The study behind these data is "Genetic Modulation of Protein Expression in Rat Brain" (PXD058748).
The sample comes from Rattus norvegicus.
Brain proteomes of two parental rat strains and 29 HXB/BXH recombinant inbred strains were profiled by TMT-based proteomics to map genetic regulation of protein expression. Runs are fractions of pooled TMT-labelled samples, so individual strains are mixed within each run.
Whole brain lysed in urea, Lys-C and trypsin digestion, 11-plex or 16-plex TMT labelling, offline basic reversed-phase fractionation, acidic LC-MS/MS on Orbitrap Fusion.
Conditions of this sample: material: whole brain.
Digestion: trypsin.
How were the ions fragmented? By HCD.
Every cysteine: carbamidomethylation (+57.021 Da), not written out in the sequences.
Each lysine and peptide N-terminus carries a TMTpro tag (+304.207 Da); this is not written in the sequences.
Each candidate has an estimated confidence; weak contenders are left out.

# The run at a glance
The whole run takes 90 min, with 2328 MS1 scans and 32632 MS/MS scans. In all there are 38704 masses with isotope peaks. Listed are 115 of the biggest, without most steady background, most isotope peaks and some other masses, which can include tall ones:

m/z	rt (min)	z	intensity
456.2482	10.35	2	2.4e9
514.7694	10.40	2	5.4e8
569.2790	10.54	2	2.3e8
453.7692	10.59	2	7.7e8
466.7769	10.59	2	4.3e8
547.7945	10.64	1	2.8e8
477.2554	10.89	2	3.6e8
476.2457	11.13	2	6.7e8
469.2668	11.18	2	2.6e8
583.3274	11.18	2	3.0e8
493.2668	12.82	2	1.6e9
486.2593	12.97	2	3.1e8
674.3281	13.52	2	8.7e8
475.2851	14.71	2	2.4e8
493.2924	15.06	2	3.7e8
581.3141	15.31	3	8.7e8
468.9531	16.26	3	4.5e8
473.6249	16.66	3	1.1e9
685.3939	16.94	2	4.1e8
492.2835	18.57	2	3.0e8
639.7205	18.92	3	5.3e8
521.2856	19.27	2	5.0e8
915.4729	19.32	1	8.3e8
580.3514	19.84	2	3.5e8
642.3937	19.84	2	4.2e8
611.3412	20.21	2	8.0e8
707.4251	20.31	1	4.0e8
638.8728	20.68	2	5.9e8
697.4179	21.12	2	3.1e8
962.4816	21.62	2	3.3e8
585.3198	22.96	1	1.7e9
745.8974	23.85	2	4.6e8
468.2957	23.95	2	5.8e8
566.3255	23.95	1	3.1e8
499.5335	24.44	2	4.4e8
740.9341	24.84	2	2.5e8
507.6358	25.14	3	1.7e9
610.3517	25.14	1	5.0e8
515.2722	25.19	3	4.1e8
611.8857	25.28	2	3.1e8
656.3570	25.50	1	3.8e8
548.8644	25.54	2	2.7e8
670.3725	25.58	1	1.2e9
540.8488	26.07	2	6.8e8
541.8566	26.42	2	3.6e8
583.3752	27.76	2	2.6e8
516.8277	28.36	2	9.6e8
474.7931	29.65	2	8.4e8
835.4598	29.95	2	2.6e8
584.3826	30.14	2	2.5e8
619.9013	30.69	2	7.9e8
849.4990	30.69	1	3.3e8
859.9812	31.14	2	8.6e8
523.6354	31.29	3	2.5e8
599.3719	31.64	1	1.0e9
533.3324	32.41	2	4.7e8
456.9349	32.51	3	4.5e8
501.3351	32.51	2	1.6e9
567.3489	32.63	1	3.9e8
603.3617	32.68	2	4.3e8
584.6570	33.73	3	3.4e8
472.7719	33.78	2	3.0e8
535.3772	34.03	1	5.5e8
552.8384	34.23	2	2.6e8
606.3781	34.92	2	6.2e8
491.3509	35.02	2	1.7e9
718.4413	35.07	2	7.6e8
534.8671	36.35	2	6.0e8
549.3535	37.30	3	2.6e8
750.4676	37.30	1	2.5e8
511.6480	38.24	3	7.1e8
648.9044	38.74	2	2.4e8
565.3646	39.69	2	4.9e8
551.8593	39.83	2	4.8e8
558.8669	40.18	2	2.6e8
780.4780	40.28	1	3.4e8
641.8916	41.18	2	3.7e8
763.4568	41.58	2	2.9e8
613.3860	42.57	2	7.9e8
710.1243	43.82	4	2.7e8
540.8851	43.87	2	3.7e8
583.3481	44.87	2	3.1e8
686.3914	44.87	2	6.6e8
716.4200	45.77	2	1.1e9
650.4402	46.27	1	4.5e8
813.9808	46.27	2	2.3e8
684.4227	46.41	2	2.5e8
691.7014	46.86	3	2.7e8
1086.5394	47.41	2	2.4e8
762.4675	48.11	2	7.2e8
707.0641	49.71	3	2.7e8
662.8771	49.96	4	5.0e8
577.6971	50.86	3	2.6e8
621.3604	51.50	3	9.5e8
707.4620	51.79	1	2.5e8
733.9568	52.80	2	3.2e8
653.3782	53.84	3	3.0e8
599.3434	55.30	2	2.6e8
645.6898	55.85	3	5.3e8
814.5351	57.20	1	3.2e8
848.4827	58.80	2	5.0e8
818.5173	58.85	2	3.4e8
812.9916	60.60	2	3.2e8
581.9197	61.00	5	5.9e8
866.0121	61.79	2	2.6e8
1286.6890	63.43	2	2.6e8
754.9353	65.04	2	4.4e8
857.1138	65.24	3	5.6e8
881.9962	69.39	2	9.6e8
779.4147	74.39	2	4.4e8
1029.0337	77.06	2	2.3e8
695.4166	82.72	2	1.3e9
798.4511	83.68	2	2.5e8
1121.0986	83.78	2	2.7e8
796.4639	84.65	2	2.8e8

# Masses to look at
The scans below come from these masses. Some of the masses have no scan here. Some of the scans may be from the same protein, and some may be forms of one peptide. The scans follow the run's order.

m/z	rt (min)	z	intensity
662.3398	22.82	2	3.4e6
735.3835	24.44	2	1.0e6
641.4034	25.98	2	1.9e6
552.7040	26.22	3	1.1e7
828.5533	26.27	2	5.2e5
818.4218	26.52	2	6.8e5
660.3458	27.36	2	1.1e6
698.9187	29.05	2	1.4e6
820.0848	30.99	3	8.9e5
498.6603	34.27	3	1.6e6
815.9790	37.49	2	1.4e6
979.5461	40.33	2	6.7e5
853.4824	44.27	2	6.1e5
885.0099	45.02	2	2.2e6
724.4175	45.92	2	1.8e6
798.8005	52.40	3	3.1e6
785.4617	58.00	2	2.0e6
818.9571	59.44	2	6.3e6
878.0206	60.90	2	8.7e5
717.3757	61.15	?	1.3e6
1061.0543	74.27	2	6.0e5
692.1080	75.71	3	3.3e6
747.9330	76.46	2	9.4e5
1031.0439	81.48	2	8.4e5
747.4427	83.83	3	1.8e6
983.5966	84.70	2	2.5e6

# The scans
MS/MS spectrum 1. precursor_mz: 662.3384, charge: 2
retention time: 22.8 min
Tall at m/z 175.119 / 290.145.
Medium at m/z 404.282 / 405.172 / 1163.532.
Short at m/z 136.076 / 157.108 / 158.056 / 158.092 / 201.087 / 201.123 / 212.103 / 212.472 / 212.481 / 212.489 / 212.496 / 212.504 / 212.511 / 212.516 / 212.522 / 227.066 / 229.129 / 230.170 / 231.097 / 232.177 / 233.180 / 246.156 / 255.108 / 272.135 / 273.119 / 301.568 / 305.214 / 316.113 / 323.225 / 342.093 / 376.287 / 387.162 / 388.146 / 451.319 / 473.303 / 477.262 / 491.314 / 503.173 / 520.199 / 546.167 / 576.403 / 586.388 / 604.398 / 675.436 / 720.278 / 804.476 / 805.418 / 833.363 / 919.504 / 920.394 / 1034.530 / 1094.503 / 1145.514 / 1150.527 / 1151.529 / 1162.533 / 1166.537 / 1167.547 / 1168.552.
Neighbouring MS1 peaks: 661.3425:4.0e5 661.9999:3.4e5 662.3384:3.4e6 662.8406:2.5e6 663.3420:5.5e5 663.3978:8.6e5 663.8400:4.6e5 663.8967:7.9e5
Rank 1: VSLAEDDDR
Confidence: very high, 99%
Alternatives: none found
Ion assignments: 290.15 (y2), 175.12 (y1), 405.17 (y3), 404.28 (b1), 376.29 (a1), 491.31 (b2), 158.09 (y1-17), 273.12 (y2-17), 604.40 (b3), 305.21 (whole tag), 520.20 (y4), 675.44 (b4), 920.39 (y8), 586.39 (b3-18), 201.09 (int. AE), 388.15 (y3-17), 473.30 (b2-18), 919.50 (b6), 576.40 (a3), 157.11 (y1-18), 720.28 (y6), 201.12 (int. SL), 272.14 (y2-18), 316.11 (int. AED), 1034.53 (b7), 804.48 (b5), 503.17 (y4-17), 833.36 (y7), 387.16 (y3-18)

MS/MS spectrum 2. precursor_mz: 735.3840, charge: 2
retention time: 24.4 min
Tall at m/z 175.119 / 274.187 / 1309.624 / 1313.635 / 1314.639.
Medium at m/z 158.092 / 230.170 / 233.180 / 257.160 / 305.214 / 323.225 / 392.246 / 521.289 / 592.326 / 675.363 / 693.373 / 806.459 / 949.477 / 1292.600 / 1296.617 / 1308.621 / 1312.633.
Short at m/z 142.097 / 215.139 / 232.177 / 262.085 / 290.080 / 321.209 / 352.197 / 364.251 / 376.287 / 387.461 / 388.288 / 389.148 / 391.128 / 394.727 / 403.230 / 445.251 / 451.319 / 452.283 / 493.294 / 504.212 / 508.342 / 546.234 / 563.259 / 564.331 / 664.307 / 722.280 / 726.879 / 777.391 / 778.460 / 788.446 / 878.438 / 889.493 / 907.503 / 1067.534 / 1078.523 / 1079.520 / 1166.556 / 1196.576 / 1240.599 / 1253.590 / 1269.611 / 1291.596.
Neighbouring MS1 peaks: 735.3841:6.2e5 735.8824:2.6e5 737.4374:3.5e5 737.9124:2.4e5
Rank 1: SEATLTCEVR
Confidence: very high, 99%
Alternatives: none found
Ion assignments: 274.19 (y2), 175.12 (y1), 693.37 (b4), 949.48 (y8), 521.29 (b2), 675.36 (b4-18), 305.21 (whole tag), 158.09 (y1-17), 806.46 (b5), 392.25 (b1), 592.33 (b3), 257.16 (y2-17), 391.13 (int. TCE), 878.44 (y7), 907.50 (b6), 664.31 (y5), 290.08 (int. CE), 889.49 (b6-18), 389.15 (int. CEV), 364.25 (a1), 777.39 (y6), 215.14 (int. TL), 788.45 (b5-18), 563.26 (y4), 546.23 (y4-17), 403.23 (y3), 493.29 (a2), 778.46 (a5), 1196.58 (b8), 1078.52 (y9), 262.09 (int. TC), 504.21 (int. LTCE), 1067.53 (b7), 564.33 (a3)

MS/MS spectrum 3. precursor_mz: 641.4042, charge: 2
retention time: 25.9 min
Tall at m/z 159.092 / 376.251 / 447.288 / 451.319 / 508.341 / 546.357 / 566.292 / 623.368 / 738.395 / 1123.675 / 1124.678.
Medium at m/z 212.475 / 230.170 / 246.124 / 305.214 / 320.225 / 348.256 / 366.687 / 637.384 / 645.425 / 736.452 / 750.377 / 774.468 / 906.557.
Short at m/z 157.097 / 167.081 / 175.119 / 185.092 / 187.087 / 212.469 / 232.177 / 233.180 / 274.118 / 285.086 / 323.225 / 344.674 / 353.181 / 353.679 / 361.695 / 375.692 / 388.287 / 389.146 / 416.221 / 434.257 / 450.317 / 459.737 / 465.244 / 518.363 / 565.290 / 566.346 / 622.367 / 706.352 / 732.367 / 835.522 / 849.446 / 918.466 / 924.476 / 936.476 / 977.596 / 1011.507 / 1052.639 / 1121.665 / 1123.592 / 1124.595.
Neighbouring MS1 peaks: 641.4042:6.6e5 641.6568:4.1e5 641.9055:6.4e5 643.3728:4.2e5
Rank 1: AAVVEGK
Confidence: very high, 99%
Alternatives: none found
Ion assignments: 451.32 (y1), 508.34 (y2), 546.36 (b3), 447.29 (b2), 376.25 (b1), 736.45 (y4), 305.21 (whole tag), 637.38 (y3), 645.43 (b4), 774.47 (b5), 906.56 (y6), 348.26 (a1), 835.52 (y5), 518.36 (a3)

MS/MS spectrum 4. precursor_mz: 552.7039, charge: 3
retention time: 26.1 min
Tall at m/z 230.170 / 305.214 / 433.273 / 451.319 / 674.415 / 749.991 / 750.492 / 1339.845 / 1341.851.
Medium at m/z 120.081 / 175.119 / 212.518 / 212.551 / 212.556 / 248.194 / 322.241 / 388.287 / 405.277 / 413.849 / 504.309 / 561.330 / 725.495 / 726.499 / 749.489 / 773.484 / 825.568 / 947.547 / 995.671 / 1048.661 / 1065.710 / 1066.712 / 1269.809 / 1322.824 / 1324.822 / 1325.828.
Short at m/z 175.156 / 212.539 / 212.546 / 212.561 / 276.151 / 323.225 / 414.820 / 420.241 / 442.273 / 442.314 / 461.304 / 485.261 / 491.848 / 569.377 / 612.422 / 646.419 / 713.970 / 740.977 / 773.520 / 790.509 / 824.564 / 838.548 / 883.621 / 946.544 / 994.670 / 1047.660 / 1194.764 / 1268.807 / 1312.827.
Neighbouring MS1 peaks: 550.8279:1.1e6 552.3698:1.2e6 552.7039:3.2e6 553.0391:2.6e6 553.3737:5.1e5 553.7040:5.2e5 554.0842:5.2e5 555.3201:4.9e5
Rank 1: QAGLVKK
Confidence: very high, 99%
Alternatives: none found
Ion assignments: 433.27 (b1), 451.32 (y1), 305.21 (whole tag), 674.42 (b4), 773.48 (b5), 561.33 (b3), 405.28 (a1), 504.31 (b2), 883.62 (y2), 646.42 (a4), 612.42 (y6(2+)), 491.85 (y3(2+)), 442.31 (y2(2+))

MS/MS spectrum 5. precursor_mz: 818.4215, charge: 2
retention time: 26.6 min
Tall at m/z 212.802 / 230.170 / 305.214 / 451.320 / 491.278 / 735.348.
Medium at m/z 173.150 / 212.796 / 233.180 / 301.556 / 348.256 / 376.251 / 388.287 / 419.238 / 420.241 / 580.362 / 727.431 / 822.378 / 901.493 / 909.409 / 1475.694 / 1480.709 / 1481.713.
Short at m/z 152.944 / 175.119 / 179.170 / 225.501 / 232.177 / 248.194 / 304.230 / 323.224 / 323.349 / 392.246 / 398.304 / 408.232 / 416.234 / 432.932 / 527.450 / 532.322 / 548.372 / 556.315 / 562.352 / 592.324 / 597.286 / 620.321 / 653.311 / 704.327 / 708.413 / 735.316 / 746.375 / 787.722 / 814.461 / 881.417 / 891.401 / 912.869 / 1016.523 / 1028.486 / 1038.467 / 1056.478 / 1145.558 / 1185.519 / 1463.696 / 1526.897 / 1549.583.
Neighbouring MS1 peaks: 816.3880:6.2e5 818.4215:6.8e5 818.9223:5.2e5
Rank 1: ADEDSSFEK
Confidence: very high, 99%
Alternatives: none found
Ion assignments: 451.32 (y1), 491.28 (b2), 735.35 (b4), 305.21 (whole tag), 376.25 (b1), 348.26 (a1), 901.49 (y5), 580.36 (y2), 909.41 (b6), 822.38 (b5), 727.43 (y3), 891.40 (b6-18), 1185.52 (b8), 562.35 (y2-18), 1145.56 (y7), 620.32 (b3), 1056.48 (b7), 1038.47 (b7-18), 881.42 (a6), 1016.52 (y6), 814.46 (y4), 1028.49 (a7), 592.32 (a3)

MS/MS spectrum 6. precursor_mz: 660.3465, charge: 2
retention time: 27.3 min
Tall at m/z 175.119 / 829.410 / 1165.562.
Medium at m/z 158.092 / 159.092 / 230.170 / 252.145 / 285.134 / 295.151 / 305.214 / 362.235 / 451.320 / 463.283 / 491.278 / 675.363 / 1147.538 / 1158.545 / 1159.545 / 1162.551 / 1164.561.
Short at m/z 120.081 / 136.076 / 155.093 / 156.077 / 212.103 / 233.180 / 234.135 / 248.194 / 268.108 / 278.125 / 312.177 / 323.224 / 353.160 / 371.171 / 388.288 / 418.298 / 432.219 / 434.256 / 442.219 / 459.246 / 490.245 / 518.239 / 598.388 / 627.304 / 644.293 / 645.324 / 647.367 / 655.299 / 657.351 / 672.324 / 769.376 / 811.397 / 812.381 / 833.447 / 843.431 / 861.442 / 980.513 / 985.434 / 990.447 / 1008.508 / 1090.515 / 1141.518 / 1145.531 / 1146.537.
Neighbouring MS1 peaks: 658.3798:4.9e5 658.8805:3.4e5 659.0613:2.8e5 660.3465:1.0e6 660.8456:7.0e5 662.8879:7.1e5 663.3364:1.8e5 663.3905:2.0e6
Rank 1: GEPSWFHR
Confidence: very high, 99%
Alternatives: none found
Ion assignments: 175.12 (y1), 829.41 (y6), 491.28 (b2), 158.09 (y1-17), 159.09 (immonium W), 675.36 (b4), 285.13 (int. FH), 305.21 (whole tag), 362.24 (b1), 295.15 (y2-17), 463.28 (a2), 833.45 (a5), 459.25 (y3), 812.38 (y6-17), 312.18 (y2), 371.17 (int. PSW), 655.30 (int. PSWFH), 120.08 (immonium F), 861.44 (b5), 353.16 (int. PSW-18), 442.22 (y3-17), 811.40 (y6-18), 518.24 (int. PSWF), 657.35 (b4-18), 1008.51 (b6), 843.43 (b5-18), 645.32 (y4), 647.37 (a4), 980.51 (a6)

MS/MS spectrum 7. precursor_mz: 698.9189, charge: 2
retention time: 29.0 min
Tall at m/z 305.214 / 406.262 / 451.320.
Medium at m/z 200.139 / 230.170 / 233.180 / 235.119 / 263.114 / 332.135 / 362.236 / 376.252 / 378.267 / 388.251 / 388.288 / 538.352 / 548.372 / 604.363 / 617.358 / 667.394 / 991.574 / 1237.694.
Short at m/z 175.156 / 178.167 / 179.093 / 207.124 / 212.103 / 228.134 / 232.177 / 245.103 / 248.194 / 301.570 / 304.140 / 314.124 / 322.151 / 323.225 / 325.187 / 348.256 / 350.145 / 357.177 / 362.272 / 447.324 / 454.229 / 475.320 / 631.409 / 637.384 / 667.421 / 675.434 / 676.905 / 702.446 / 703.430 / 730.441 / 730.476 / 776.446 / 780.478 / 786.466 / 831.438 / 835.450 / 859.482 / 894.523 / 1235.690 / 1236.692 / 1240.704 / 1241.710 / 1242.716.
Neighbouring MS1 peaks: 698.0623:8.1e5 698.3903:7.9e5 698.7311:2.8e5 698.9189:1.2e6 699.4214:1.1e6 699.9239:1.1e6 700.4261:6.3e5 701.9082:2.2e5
Rank 1: TPNLESK
Confidence: very high, 99%
Alternatives: none found
Ion assignments: 406.26 (b1), 451.32 (y1), 305.21 (whole tag), 538.35 (y2), 991.57 (y6), 378.27 (a1), 667.39 (y3), 617.36 (b3), 859.48 (b5), 475.32 (a2), 325.19 (int. PNL), 780.48 (y4), 730.44 (b4), 454.23 (int. PNLE), 702.45 (a4), 357.18 (int. NLE), 894.52 (y5)

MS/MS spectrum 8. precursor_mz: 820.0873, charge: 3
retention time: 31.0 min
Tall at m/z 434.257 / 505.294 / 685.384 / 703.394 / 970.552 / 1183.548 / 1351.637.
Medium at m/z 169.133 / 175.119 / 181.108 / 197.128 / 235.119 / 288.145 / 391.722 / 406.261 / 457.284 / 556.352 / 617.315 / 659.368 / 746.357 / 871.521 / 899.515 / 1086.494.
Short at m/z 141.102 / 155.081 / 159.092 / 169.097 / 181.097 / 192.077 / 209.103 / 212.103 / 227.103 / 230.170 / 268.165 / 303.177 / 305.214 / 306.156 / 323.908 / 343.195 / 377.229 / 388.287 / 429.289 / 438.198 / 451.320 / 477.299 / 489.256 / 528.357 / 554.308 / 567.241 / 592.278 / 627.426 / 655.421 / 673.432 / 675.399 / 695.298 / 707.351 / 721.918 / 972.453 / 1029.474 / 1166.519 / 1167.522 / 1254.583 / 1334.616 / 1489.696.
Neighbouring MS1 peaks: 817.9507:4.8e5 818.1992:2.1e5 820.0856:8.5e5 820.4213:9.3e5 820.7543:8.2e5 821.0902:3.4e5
Rank 1: EAPTPVAHPAPGGPEEQWQR
Confidence: very high, 99%
Alternatives: none found
Ion assignments: 505.29 (b2), 1351.64 (y12), 703.39 (b4), 1183.55 (y10), 434.26 (b1), 970.55 (b7), 685.38 (b4-18), 899.52 (b6), 1086.49 (y9), 617.32 (y4), 746.36 (y5), 169.13 (int. PV-28), 871.52 (a6), 181.11 (int. AH-28), 235.12 (int. HP), 197.13 (int. PV), 406.26 (a1), 175.12 (y1), 1029.47 (y8), 305.21 (whole tag), 972.45 (y7), 675.40 (a4), 268.17 (int. PVA), 209.10 (int. AH), 1254.58 (y11), 489.26 (y3), 477.30 (a2), 227.10 (int. PE), 155.08 (int. PG), 592.28 (y10(2+)), 212.10 (int. PGG), 438.20 (int. PGGPE), 141.10 (int. AP-28), 567.24 (int. PGGPEE), 159.09 (immonium W), 554.31 (b8(2+)), 306.16 (int. AHP), 1167.52 (y10-17 13C), 303.18 (y2), 1166.52 (y10-17), 169.10 (int. AP), 1334.62 (y12-17)

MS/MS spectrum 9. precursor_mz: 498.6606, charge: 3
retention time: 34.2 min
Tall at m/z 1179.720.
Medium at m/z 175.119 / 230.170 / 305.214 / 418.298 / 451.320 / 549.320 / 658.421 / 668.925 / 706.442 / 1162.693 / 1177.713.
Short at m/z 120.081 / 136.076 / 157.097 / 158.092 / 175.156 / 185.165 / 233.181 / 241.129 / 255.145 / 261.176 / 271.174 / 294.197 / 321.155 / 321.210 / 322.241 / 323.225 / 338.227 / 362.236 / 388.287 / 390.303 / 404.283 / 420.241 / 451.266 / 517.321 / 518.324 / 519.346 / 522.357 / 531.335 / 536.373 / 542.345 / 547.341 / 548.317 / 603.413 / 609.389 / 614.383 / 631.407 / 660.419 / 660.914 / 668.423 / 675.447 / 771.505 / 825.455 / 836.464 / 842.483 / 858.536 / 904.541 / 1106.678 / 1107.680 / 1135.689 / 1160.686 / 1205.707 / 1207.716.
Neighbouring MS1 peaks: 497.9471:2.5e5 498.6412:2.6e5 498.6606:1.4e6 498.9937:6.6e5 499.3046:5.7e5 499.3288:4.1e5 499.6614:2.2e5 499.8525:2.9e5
Rank 1: LTRIPSAK
Confidence: very high, 99%
Alternatives: none found
Ion assignments: 418.30 (b1), 706.44 (y4), 451.32 (y1), 658.42 (b3-17), 305.21 (whole tag), 338.23 (b3(2+)), 390.30 (a1), 522.36 (y2), 609.39 (y3), 519.35 (b2), 771.51 (b4-17), 675.45 (b3)

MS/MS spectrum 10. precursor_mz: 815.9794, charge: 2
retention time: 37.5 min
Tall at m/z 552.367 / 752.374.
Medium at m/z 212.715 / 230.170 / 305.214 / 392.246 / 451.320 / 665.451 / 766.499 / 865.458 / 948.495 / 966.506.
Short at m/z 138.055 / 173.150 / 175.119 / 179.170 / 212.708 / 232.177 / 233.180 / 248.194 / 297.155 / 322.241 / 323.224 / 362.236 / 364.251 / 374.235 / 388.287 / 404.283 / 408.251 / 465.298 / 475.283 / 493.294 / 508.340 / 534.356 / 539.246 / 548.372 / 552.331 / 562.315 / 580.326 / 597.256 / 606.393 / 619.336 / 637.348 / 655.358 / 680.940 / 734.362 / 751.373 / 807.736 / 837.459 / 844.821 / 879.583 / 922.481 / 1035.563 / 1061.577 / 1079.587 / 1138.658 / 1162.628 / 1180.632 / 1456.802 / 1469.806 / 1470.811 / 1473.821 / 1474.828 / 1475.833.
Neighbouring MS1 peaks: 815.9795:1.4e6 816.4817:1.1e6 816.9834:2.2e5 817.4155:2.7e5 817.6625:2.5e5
Rank 1: STSGDITITK
Confidence: very high, 99%
Alternatives: none found
Ion assignments: 752.37 (b5), 552.37 (y2), 451.32 (y1), 392.25 (b1), 966.51 (b7), 865.46 (b6), 305.21 (whole tag), 948.50 (b7-18), 766.50 (y4), 665.45 (y3), 493.29 (b2), 879.58 (y5), 1079.59 (b8), 637.35 (b4), 580.33 (b3), 1061.58 (b8-18), 364.25 (a1), 475.28 (b2-18), 465.30 (a2), 1162.63 (b9-18), 1138.66 (y8), 734.36 (b5-18), 552.33 (a3), 562.32 (b3-18), 534.36 (y2-18), 1180.63 (b9), 619.34 (b4-18), 837.46 (a6)

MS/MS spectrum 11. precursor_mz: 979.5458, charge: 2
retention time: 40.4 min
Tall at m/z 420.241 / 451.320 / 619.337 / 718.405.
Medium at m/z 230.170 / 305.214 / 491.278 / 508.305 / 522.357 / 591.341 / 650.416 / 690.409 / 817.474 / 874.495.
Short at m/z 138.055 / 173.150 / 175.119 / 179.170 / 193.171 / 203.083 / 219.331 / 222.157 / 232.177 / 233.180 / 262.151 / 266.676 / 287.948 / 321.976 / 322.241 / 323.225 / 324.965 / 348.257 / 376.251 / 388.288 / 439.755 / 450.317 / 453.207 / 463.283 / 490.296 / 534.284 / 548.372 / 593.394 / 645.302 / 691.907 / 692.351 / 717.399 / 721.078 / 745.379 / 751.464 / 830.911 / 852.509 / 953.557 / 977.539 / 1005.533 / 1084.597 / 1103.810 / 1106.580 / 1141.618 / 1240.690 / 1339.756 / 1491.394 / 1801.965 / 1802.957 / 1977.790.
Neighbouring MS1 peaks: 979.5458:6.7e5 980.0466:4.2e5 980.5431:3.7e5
Rank 1: DAQVVGMTTTGAAK
Confidence: very high, 99%
Alternatives: none found
Ion assignments: 619.34 (b3), 420.24 (b1), 718.41 (b4), 451.32 (y1), 817.47 (b5), 522.36 (y2), 491.28 (b2), 874.50 (b6), 650.42 (y4), 690.41 (a4), 305.21 (whole tag), 591.34 (a3), 593.39 (y3), 751.46 (y5), 953.56 (y7), 1141.62 (y9), 1005.53 (b7), 852.51 (y6), 1240.69 (y10), 463.28 (a2), 1106.58 (b8), 1084.60 (y8), 977.54 (a7), 1339.76 (y11), 534.28 (y8-17(2+))

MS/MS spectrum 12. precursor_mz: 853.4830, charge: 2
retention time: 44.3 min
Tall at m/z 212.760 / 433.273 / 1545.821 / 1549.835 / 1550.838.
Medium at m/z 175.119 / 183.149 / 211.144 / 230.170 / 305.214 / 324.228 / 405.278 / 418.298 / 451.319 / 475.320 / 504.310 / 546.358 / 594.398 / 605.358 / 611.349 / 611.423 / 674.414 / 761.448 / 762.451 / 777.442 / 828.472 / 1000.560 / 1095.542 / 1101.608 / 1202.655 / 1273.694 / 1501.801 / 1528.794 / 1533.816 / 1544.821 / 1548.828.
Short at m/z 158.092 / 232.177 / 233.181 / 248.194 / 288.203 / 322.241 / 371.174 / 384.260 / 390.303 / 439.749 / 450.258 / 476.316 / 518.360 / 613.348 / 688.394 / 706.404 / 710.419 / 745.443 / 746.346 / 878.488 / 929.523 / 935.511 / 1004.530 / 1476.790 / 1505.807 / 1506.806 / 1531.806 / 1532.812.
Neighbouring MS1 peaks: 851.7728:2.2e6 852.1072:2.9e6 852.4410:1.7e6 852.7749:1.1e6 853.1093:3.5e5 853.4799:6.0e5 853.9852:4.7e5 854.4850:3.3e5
Rank 1: QATTATGCPLLIR
Confidence: very high, 99%
Alternatives: none found
Ion assignments: 433.27 (b1), 175.12 (y1), 305.21 (whole tag), 1273.69 (y12), 405.28 (a1), 1202.66 (y11), 504.31 (b2), 1000.56 (y9), 1095.54 (b8), 611.42 (y5), 324.23 (int. PLL), 594.40 (y5-17), 1101.61 (y10), 777.44 (b5), 605.36 (b3), 828.47 (y7), 929.52 (y8), 688.39 (b4-18), 706.40 (b4), 288.20 (y2), 158.09 (y1-17), 384.26 (y3-17), 935.51 (b7), 878.49 (b6), 371.17 (int. CPL), 476.32 (a2)

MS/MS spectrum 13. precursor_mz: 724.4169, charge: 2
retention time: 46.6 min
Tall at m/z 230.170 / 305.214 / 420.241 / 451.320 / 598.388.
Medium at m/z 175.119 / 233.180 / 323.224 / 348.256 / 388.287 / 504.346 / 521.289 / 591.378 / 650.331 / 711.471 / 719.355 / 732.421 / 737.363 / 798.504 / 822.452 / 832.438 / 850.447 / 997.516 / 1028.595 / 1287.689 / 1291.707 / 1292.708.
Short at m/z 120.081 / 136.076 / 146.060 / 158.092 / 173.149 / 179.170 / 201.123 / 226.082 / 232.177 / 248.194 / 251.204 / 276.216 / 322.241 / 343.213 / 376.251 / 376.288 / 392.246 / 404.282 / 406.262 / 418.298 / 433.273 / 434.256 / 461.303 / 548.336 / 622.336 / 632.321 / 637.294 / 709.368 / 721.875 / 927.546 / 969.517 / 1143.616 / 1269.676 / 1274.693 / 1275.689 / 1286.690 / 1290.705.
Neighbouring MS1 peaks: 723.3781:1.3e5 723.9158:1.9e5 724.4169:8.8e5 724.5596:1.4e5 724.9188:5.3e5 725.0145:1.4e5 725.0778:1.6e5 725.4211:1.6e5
Rank 1: DTESLFK
Confidence: very high, 99%
Alternatives: none found
Ion assignments: 451.32 (y1), 420.24 (b1), 305.21 (whole tag), 598.39 (y2), 737.36 (b4), 850.45 (b5), 650.33 (b3), 997.52 (b6), 832.44 (b5-18), 798.50 (y4), 822.45 (a5), 1028.60 (y6), 521.29 (b2), 719.36 (b4-18), 711.47 (y3), 709.37 (a4), 120.08 (immonium F), 622.34 (a3), 927.55 (y5), 969.52 (a6), 632.32 (b3-18), 392.25 (a1), 201.12 (int. SL)

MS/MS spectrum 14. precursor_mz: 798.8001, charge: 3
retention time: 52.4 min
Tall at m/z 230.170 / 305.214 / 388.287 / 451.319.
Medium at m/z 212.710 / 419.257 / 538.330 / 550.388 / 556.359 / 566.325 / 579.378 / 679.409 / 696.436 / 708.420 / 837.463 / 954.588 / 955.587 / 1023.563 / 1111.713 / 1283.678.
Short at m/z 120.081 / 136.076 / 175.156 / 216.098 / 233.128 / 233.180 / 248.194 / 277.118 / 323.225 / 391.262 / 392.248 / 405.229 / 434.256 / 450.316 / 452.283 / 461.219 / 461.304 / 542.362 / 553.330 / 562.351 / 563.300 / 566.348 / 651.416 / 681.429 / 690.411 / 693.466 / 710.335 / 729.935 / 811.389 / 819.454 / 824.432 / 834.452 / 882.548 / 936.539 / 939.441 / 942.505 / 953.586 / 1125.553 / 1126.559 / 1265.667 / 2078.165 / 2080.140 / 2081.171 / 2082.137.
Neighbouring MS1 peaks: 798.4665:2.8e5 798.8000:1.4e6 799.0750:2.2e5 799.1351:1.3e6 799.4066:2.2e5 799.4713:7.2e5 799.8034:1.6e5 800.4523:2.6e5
Rank 1: NFLKPYSVEEQK
Confidence: very high, 99%
Alternatives: none found
Ion assignments: 451.32 (y1), 305.21 (whole tag), 679.41 (b3), 566.33 (b2), 1283.68 (y8), 419.26 (b1), 579.38 (y2), 837.46 (y4), 556.36 (b4(2+)), 538.33 (a2), 708.42 (y3), 1111.71 (b4), 1023.56 (y6), 562.35 (y2-17), 651.42 (a3), 136.08 (immonium Y), 120.08 (immonium F), 936.54 (y5), 391.26 (a1), 690.41 (y3-18), 819.45 (y4-18), 729.94 (b7(2+)), 693.47 (int. FLK), 1265.67 (y8-18)

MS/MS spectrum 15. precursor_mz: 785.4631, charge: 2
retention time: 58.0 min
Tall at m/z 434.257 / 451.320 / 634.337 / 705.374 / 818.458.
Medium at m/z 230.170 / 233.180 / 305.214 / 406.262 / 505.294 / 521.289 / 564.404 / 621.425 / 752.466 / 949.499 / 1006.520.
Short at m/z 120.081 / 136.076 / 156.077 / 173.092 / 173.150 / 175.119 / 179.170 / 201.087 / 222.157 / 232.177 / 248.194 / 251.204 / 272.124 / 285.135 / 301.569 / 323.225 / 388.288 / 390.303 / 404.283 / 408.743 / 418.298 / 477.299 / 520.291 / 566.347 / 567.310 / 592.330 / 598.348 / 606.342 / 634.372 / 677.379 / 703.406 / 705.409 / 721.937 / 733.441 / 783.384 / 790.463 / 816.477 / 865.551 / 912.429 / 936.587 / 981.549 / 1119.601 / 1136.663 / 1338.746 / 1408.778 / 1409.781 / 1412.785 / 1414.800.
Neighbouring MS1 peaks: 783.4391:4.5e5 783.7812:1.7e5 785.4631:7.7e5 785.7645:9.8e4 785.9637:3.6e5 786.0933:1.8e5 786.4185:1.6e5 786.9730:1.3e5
Rank 1: EAEAIMGLK
Confidence: very high, 99%
Alternatives: none found
Ion assignments: 705.37 (b4), 451.32 (y1), 434.26 (b1), 634.34 (b3), 818.46 (b5), 621.43 (y3), 752.47 (y4), 305.21 (whole tag), 505.29 (b2), 1006.52 (b7), 949.50 (b6), 406.26 (a1), 564.40 (y2), 606.34 (a3), 790.46 (a5), 677.38 (a4), 936.59 (y6), 1119.60 (b8), 865.55 (y5), 477.30 (a2), 272.12 (int. AEA), 1136.66 (y8), 201.09 (int. AE), 173.09 (int. AE-28)

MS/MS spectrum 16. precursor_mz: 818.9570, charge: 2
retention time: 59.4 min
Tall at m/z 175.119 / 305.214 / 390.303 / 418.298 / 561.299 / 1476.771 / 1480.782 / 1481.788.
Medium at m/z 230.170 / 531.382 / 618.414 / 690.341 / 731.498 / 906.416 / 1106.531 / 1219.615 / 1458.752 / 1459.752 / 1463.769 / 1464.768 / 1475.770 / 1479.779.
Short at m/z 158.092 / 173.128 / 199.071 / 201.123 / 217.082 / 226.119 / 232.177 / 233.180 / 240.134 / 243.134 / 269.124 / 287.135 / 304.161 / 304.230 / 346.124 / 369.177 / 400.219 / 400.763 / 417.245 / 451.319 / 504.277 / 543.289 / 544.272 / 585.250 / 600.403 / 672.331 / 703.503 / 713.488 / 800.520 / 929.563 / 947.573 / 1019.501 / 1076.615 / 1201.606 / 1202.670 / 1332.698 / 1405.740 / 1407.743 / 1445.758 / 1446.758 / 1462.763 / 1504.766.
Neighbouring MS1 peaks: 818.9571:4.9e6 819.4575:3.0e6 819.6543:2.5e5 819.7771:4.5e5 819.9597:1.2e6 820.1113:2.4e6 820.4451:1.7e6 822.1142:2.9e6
Rank 1: ILSLSEEGSLER
Confidence: very high, 99%
Alternatives: none found
Ion assignments: 418.30 (b1), 561.30 (y5), 175.12 (y1), 390.30 (a1), 305.21 (whole tag), 690.34 (y6), 1219.62 (y11), 531.38 (b2), 1106.53 (y10), 618.41 (b3), 731.50 (b4), 906.42 (y8), 713.49 (b4-18), 600.40 (b3-18), 1019.50 (y9), 947.57 (b6), 287.14 (y2-17), 158.09 (y1-17), 243.13 (int. LE), 400.22 (y3-17), 417.25 (y3), 800.52 (b5-18), 201.12 (int. LS), 304.16 (y2), 1201.61 (y11-18), 504.28 (y4), 544.27 (y5-17), 672.33 (y6-18), 217.08 (int. SE), 173.13 (int. LS-28), 543.29 (y5-18), 1076.62 (b7), 199.07 (int. SE-18), 929.56 (b6-18), 703.50 (a4), 346.12 (int. SEE)

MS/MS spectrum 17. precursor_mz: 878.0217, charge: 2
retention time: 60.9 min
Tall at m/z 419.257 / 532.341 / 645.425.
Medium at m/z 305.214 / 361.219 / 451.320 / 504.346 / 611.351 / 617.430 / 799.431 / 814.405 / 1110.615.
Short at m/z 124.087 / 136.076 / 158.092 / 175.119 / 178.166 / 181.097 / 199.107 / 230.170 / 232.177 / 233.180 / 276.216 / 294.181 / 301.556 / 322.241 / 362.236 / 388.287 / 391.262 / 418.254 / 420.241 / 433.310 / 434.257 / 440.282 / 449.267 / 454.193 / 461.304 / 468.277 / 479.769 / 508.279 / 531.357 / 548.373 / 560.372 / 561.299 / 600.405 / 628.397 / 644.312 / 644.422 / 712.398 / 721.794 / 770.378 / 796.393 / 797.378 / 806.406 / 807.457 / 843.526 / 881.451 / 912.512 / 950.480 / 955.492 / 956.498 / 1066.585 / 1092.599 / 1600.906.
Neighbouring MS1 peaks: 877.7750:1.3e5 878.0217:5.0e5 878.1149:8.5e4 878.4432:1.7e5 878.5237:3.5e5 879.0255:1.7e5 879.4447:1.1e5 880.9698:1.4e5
Rank 1: NLIPTISTCK
Confidence: very high, 99%
Alternatives: none found
Ion assignments: 532.34 (b2), 419.26 (b1), 645.43 (b3), 504.35 (a2), 1110.62 (y7), 451.32 (y1), 617.43 (a3), 611.35 (y2), 799.43 (y4), 305.21 (whole tag), 712.40 (y3), 391.26 (a1), 912.51 (y5), 1092.60 (y7-18), 628.40 (b3-17), 433.31 (y1-18), 199.11 (int. PT), 843.53 (b5), 181.10 (int. PT-18)

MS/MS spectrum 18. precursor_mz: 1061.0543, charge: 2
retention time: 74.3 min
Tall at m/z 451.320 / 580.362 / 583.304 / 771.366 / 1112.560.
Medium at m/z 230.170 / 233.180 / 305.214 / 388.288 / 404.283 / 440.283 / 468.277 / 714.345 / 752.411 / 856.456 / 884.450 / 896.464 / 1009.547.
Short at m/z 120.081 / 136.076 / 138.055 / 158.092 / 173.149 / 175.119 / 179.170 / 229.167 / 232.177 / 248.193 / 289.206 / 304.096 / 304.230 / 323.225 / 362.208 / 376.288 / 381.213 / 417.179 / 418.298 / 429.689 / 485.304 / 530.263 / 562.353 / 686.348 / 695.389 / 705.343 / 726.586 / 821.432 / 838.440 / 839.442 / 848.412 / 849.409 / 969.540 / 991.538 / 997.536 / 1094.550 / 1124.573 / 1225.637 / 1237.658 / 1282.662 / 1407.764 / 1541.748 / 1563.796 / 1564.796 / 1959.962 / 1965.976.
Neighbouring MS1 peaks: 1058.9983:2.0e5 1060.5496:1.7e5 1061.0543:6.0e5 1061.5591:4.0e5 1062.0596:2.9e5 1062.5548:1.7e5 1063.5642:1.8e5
Rank 1: YDMGILDLGSGDEK
Confidence: very high, 99%
Alternatives: none found
Ion assignments: 583.30 (b2), 771.37 (b4), 580.36 (y2), 451.32 (y1), 1112.56 (b7), 884.45 (b5), 305.21 (whole tag), 468.28 (b1), 896.46 (y6), 1009.55 (y7), 440.28 (a1), 856.46 (a5), 714.35 (b3), 752.41 (y4), 997.54 (b6), 839.44 (y5), 562.35 (y2-18), 1237.66 (y9), 1124.57 (y8), 695.39 (y3), 1225.64 (b8), 686.35 (a3), 136.08 (immonium Y), 1282.66 (b9), 969.54 (a6), 991.54 (y7-18), 304.10 (int. DMG), 1541.75 (b12), 1407.76 (y11), 821.43 (y5-18), 1094.55 (b7-18), 417.18 (int. DMGI)

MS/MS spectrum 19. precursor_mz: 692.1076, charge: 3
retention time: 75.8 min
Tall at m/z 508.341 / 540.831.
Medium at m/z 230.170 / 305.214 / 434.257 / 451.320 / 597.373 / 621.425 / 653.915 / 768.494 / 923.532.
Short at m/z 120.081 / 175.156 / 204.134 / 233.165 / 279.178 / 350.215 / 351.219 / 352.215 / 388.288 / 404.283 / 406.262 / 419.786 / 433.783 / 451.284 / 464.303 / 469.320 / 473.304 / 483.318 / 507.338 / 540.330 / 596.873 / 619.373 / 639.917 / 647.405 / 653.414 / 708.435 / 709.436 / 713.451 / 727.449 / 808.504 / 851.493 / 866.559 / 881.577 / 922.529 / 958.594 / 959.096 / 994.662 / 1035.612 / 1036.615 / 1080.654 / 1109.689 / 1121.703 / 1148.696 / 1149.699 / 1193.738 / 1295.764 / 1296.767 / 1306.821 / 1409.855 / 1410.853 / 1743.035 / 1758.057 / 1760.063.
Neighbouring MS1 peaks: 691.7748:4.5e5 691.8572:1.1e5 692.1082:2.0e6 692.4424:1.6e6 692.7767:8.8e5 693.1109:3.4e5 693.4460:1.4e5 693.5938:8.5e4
Rank 1: EKVDLLFLGK
Confidence: very high, 99%
Alternatives: none found
Ion assignments: 540.83 (b4(2+)), 508.34 (y2), 597.37 (b5(2+)), 621.43 (y3), 653.92 (b6(2+)), 768.49 (y4), 451.32 (y1), 305.21 (whole tag), 434.26 (b1), 727.45 (b7(2+)), 1080.65 (b4), 994.66 (y6), 881.58 (y5), 433.78 (b2(2+)), 120.08 (immonium F), 1193.74 (b5), 1306.82 (b6), 483.32 (b3(2+)), 1109.69 (y7), 406.26 (a1), 647.41 (int. KVD), 866.56 (b2)

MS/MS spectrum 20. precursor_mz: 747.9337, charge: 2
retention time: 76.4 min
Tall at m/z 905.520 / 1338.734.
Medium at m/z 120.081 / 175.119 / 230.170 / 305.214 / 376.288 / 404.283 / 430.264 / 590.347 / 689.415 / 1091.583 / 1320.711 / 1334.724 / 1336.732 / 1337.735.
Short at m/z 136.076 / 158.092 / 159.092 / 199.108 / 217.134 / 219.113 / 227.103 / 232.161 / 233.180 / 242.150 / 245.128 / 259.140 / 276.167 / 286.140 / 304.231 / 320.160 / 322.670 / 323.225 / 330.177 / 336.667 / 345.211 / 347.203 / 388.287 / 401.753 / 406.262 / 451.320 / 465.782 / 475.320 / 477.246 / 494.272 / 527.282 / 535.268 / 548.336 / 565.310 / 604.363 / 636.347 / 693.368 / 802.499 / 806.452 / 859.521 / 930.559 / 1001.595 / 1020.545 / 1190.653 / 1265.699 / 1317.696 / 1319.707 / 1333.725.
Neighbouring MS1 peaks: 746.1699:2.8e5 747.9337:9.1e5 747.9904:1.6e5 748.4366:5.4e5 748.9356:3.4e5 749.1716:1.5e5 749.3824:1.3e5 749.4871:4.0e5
Rank 1: VADVLGAAFATR
Confidence: very high, 99%
Alternatives: none found
Ion assignments: 905.52 (y9), 404.28 (b1), 590.35 (b3), 175.12 (y1), 305.21 (whole tag), 376.29 (a1), 689.42 (b4), 120.08 (immonium F), 1091.58 (y11), 1020.55 (y10), 806.45 (y8), 693.37 (y7), 158.09 (y1-17), 475.32 (b2), 930.56 (b7), 859.52 (b6), 494.27 (y4), 330.18 (y3-17), 802.50 (b5), 1001.60 (b8), 347.20 (y3), 259.14 (y2-17), 565.31 (y5), 276.17 (y2), 636.35 (y6), 477.25 (y4-17), 219.11 (int. AF), 242.15 (int. LGA), 286.14 (int. ADV), 320.16 (int. FAT)

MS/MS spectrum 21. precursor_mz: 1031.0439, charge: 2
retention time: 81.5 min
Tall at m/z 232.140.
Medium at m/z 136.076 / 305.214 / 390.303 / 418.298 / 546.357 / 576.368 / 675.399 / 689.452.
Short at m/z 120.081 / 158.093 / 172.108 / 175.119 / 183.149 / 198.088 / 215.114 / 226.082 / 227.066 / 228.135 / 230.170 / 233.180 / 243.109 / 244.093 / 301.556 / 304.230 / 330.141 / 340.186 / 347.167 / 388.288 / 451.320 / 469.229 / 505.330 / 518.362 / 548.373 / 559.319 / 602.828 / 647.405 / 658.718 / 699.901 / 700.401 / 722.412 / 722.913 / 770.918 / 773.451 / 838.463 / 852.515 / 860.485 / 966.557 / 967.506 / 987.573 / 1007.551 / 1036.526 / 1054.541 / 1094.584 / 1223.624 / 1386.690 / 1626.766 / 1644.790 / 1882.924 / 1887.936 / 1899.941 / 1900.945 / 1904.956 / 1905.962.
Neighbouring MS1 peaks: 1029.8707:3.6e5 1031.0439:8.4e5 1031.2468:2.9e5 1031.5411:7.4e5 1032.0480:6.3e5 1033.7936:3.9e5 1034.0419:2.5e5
Rank 1: LQEYESFSTILVDGR
Confidence: very high, 99%
Alternatives: none found
Ion assignments: 232.14 (y2), 418.30 (b1), 305.21 (whole tag), 390.30 (a1), 675.40 (b3), 136.08 (immonium Y), 546.36 (b2), 967.51 (b5), 175.12 (y1), 120.08 (immonium F), 1094.58 (y10), 1386.69 (y12), 838.46 (b4), 158.09 (y1-17), 1036.53 (b6-18), 347.17 (y3), 559.32 (y5), 1054.54 (b6), 215.11 (y2-17), 860.49 (y8), 518.36 (a2), 647.41 (a3), 773.45 (y7), 1223.62 (y11), 330.14 (y3-17), 1626.77 (y14-17), 1007.55 (y9)

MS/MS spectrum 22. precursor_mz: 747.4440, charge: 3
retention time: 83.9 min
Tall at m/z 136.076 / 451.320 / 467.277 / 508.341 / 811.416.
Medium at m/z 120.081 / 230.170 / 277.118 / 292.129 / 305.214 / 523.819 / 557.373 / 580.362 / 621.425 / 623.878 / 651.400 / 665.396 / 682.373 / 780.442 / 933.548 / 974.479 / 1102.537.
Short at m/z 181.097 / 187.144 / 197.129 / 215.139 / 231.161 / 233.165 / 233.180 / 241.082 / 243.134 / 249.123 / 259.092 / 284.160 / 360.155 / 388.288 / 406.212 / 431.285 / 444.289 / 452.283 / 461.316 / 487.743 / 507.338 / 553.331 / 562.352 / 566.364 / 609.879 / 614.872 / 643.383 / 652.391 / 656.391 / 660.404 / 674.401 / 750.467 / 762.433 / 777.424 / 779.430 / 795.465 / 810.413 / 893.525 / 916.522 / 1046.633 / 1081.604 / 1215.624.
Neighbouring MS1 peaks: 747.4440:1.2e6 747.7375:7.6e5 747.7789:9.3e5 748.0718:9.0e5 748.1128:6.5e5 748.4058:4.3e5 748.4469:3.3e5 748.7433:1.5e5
Rank 1: RIPFDLLSTLEAEK
Confidence: very high, 99%
Alternatives: none found
Ion assignments: 467.28 (b5(2+)), 451.32 (y1), 651.40 (y3), 580.36 (y2), 933.55 (b5), 120.08 (immonium F), 665.40 (b9-18(2+)), 780.44 (y4), 557.37 (b2-17), 523.82 (b6(2+)), 305.21 (whole tag), 623.88 (b8(2+)), 360.16 (int. PFD), 614.87 (b8-18(2+)), 916.52 (b5-17), 762.43 (y4-18), 461.32 (b1), 215.14 (int. TL), 562.35 (y2-18), 674.40 (b9(2+)), 187.14 (int. TL-28), 1046.63 (b6), 795.47 (b11(2+)), 231.16 (b1(2+)), 243.13 (int. LE), 893.53 (y5), 1081.60 (y7), 197.13 (int. TL-18)

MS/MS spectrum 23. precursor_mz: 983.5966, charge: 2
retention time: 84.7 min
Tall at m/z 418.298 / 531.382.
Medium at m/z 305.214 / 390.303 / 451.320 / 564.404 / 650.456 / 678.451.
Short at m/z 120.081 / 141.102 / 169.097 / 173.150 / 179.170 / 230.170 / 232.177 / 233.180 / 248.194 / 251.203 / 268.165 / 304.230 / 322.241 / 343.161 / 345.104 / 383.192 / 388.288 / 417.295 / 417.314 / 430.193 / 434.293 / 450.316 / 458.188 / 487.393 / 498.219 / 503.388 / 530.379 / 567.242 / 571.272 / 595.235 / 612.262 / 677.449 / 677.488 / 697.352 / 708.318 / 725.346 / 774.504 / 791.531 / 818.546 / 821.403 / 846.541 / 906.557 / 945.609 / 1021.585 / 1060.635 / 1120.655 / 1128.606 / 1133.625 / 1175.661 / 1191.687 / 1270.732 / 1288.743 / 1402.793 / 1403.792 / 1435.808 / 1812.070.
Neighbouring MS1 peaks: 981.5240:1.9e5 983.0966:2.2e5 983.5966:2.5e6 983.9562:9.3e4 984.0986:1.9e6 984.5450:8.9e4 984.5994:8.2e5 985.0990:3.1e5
Rank 1: LLFPAVDDNLLK
Confidence: very high, 99%
Alternatives: none found
Ion assignments: 418.30 (b1), 531.38 (b2), 451.32 (y1), 390.30 (a1), 678.45 (b3), 305.21 (whole tag), 564.40 (y2), 650.46 (a3), 791.53 (y4), 1288.74 (y9), 503.39 (a2), 846.54 (b5), 383.19 (int. PAVD), 677.49 (y3), 498.22 (int. PAVDD), 906.56 (y5), 169.10 (int. PA), 1021.59 (y6), 268.17 (int. PAV), 458.19 (int. DDNL), 945.61 (b6), 345.10 (int. DDN), 612.26 (int. PAVDDN), 1175.66 (b8), 1120.66 (y7), 774.50 (y4-17), 1060.64 (b7), 141.10 (int. PA-28), 120.08 (immonium F), 1435.81 (y10), 343.16 (int. DNL), 434.29 (y1-17), 1403.79 (b10 13C), 1191.69 (y8), 1402.79 (b10), 1270.73 (y9-18), 818.55 (a5)

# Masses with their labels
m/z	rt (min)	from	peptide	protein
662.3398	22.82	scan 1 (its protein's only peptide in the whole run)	VSLAEDDDR	Sez6 (rests on one peptide)
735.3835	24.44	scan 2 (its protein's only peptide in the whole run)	SEATLTCEVR	Nectin2 (rests on one peptide)
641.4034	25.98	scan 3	AAVVEGK	Clstn1
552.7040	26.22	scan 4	QAGLVKK	Atp6v1b2
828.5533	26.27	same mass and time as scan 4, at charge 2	QAGLVKK	Atp6v1b2
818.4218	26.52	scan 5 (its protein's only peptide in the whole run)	ADEDSSFEK	Vstm4 (rests on one peptide)
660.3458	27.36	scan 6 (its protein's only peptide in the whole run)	GEPSWFHR	Tagln3 (rests on one peptide)
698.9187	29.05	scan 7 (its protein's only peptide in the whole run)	TPNLESK	Dop1b (rests on one peptide)
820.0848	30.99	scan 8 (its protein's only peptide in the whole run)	EAPTPVAHPAPGGPEEQWQR	Zfp512b (rests on one peptide)
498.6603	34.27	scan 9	LTRIPSAK	Pea15
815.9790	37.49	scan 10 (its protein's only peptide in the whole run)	STSGDITITK	Pcdhga2 (rests on one peptide)
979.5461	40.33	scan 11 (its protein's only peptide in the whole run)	DAQVVGMTTTGAAK	Znfx1 (rests on one peptide)
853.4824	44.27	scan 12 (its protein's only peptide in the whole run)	QATTATGCPLLIR	Mtmr7 (rests on one peptide)
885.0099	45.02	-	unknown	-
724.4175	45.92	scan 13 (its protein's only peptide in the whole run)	DTESLFK	Iffo1 (rests on one peptide)
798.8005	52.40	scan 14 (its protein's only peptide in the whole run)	NFLKPYSVEEQK	Atp1b3 (rests on one peptide)
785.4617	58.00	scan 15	EAEAIMGLK	Evi5
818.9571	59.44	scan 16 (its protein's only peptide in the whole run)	ILSLSEEGSLER	Rapgef2 (rests on one peptide)
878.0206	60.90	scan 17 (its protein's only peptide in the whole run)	NLIPTISTCK	Fut9 (rests on one peptide)
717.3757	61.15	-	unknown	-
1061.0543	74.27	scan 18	YDMGILDLGSGDEK	Sbno1
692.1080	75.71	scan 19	EKVDLLFLGK	Etfb
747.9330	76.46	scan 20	VADVLGAAFATR	Vcpip1
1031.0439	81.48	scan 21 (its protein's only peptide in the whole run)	LQEYESFSTILVDGR	Pcdh19 (rests on one peptide)
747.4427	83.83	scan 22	RIPFDLLSTLEAEK	Arhgap5
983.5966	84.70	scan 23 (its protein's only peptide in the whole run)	LLFPAVDDNLLK	Top2b (rests on one peptide)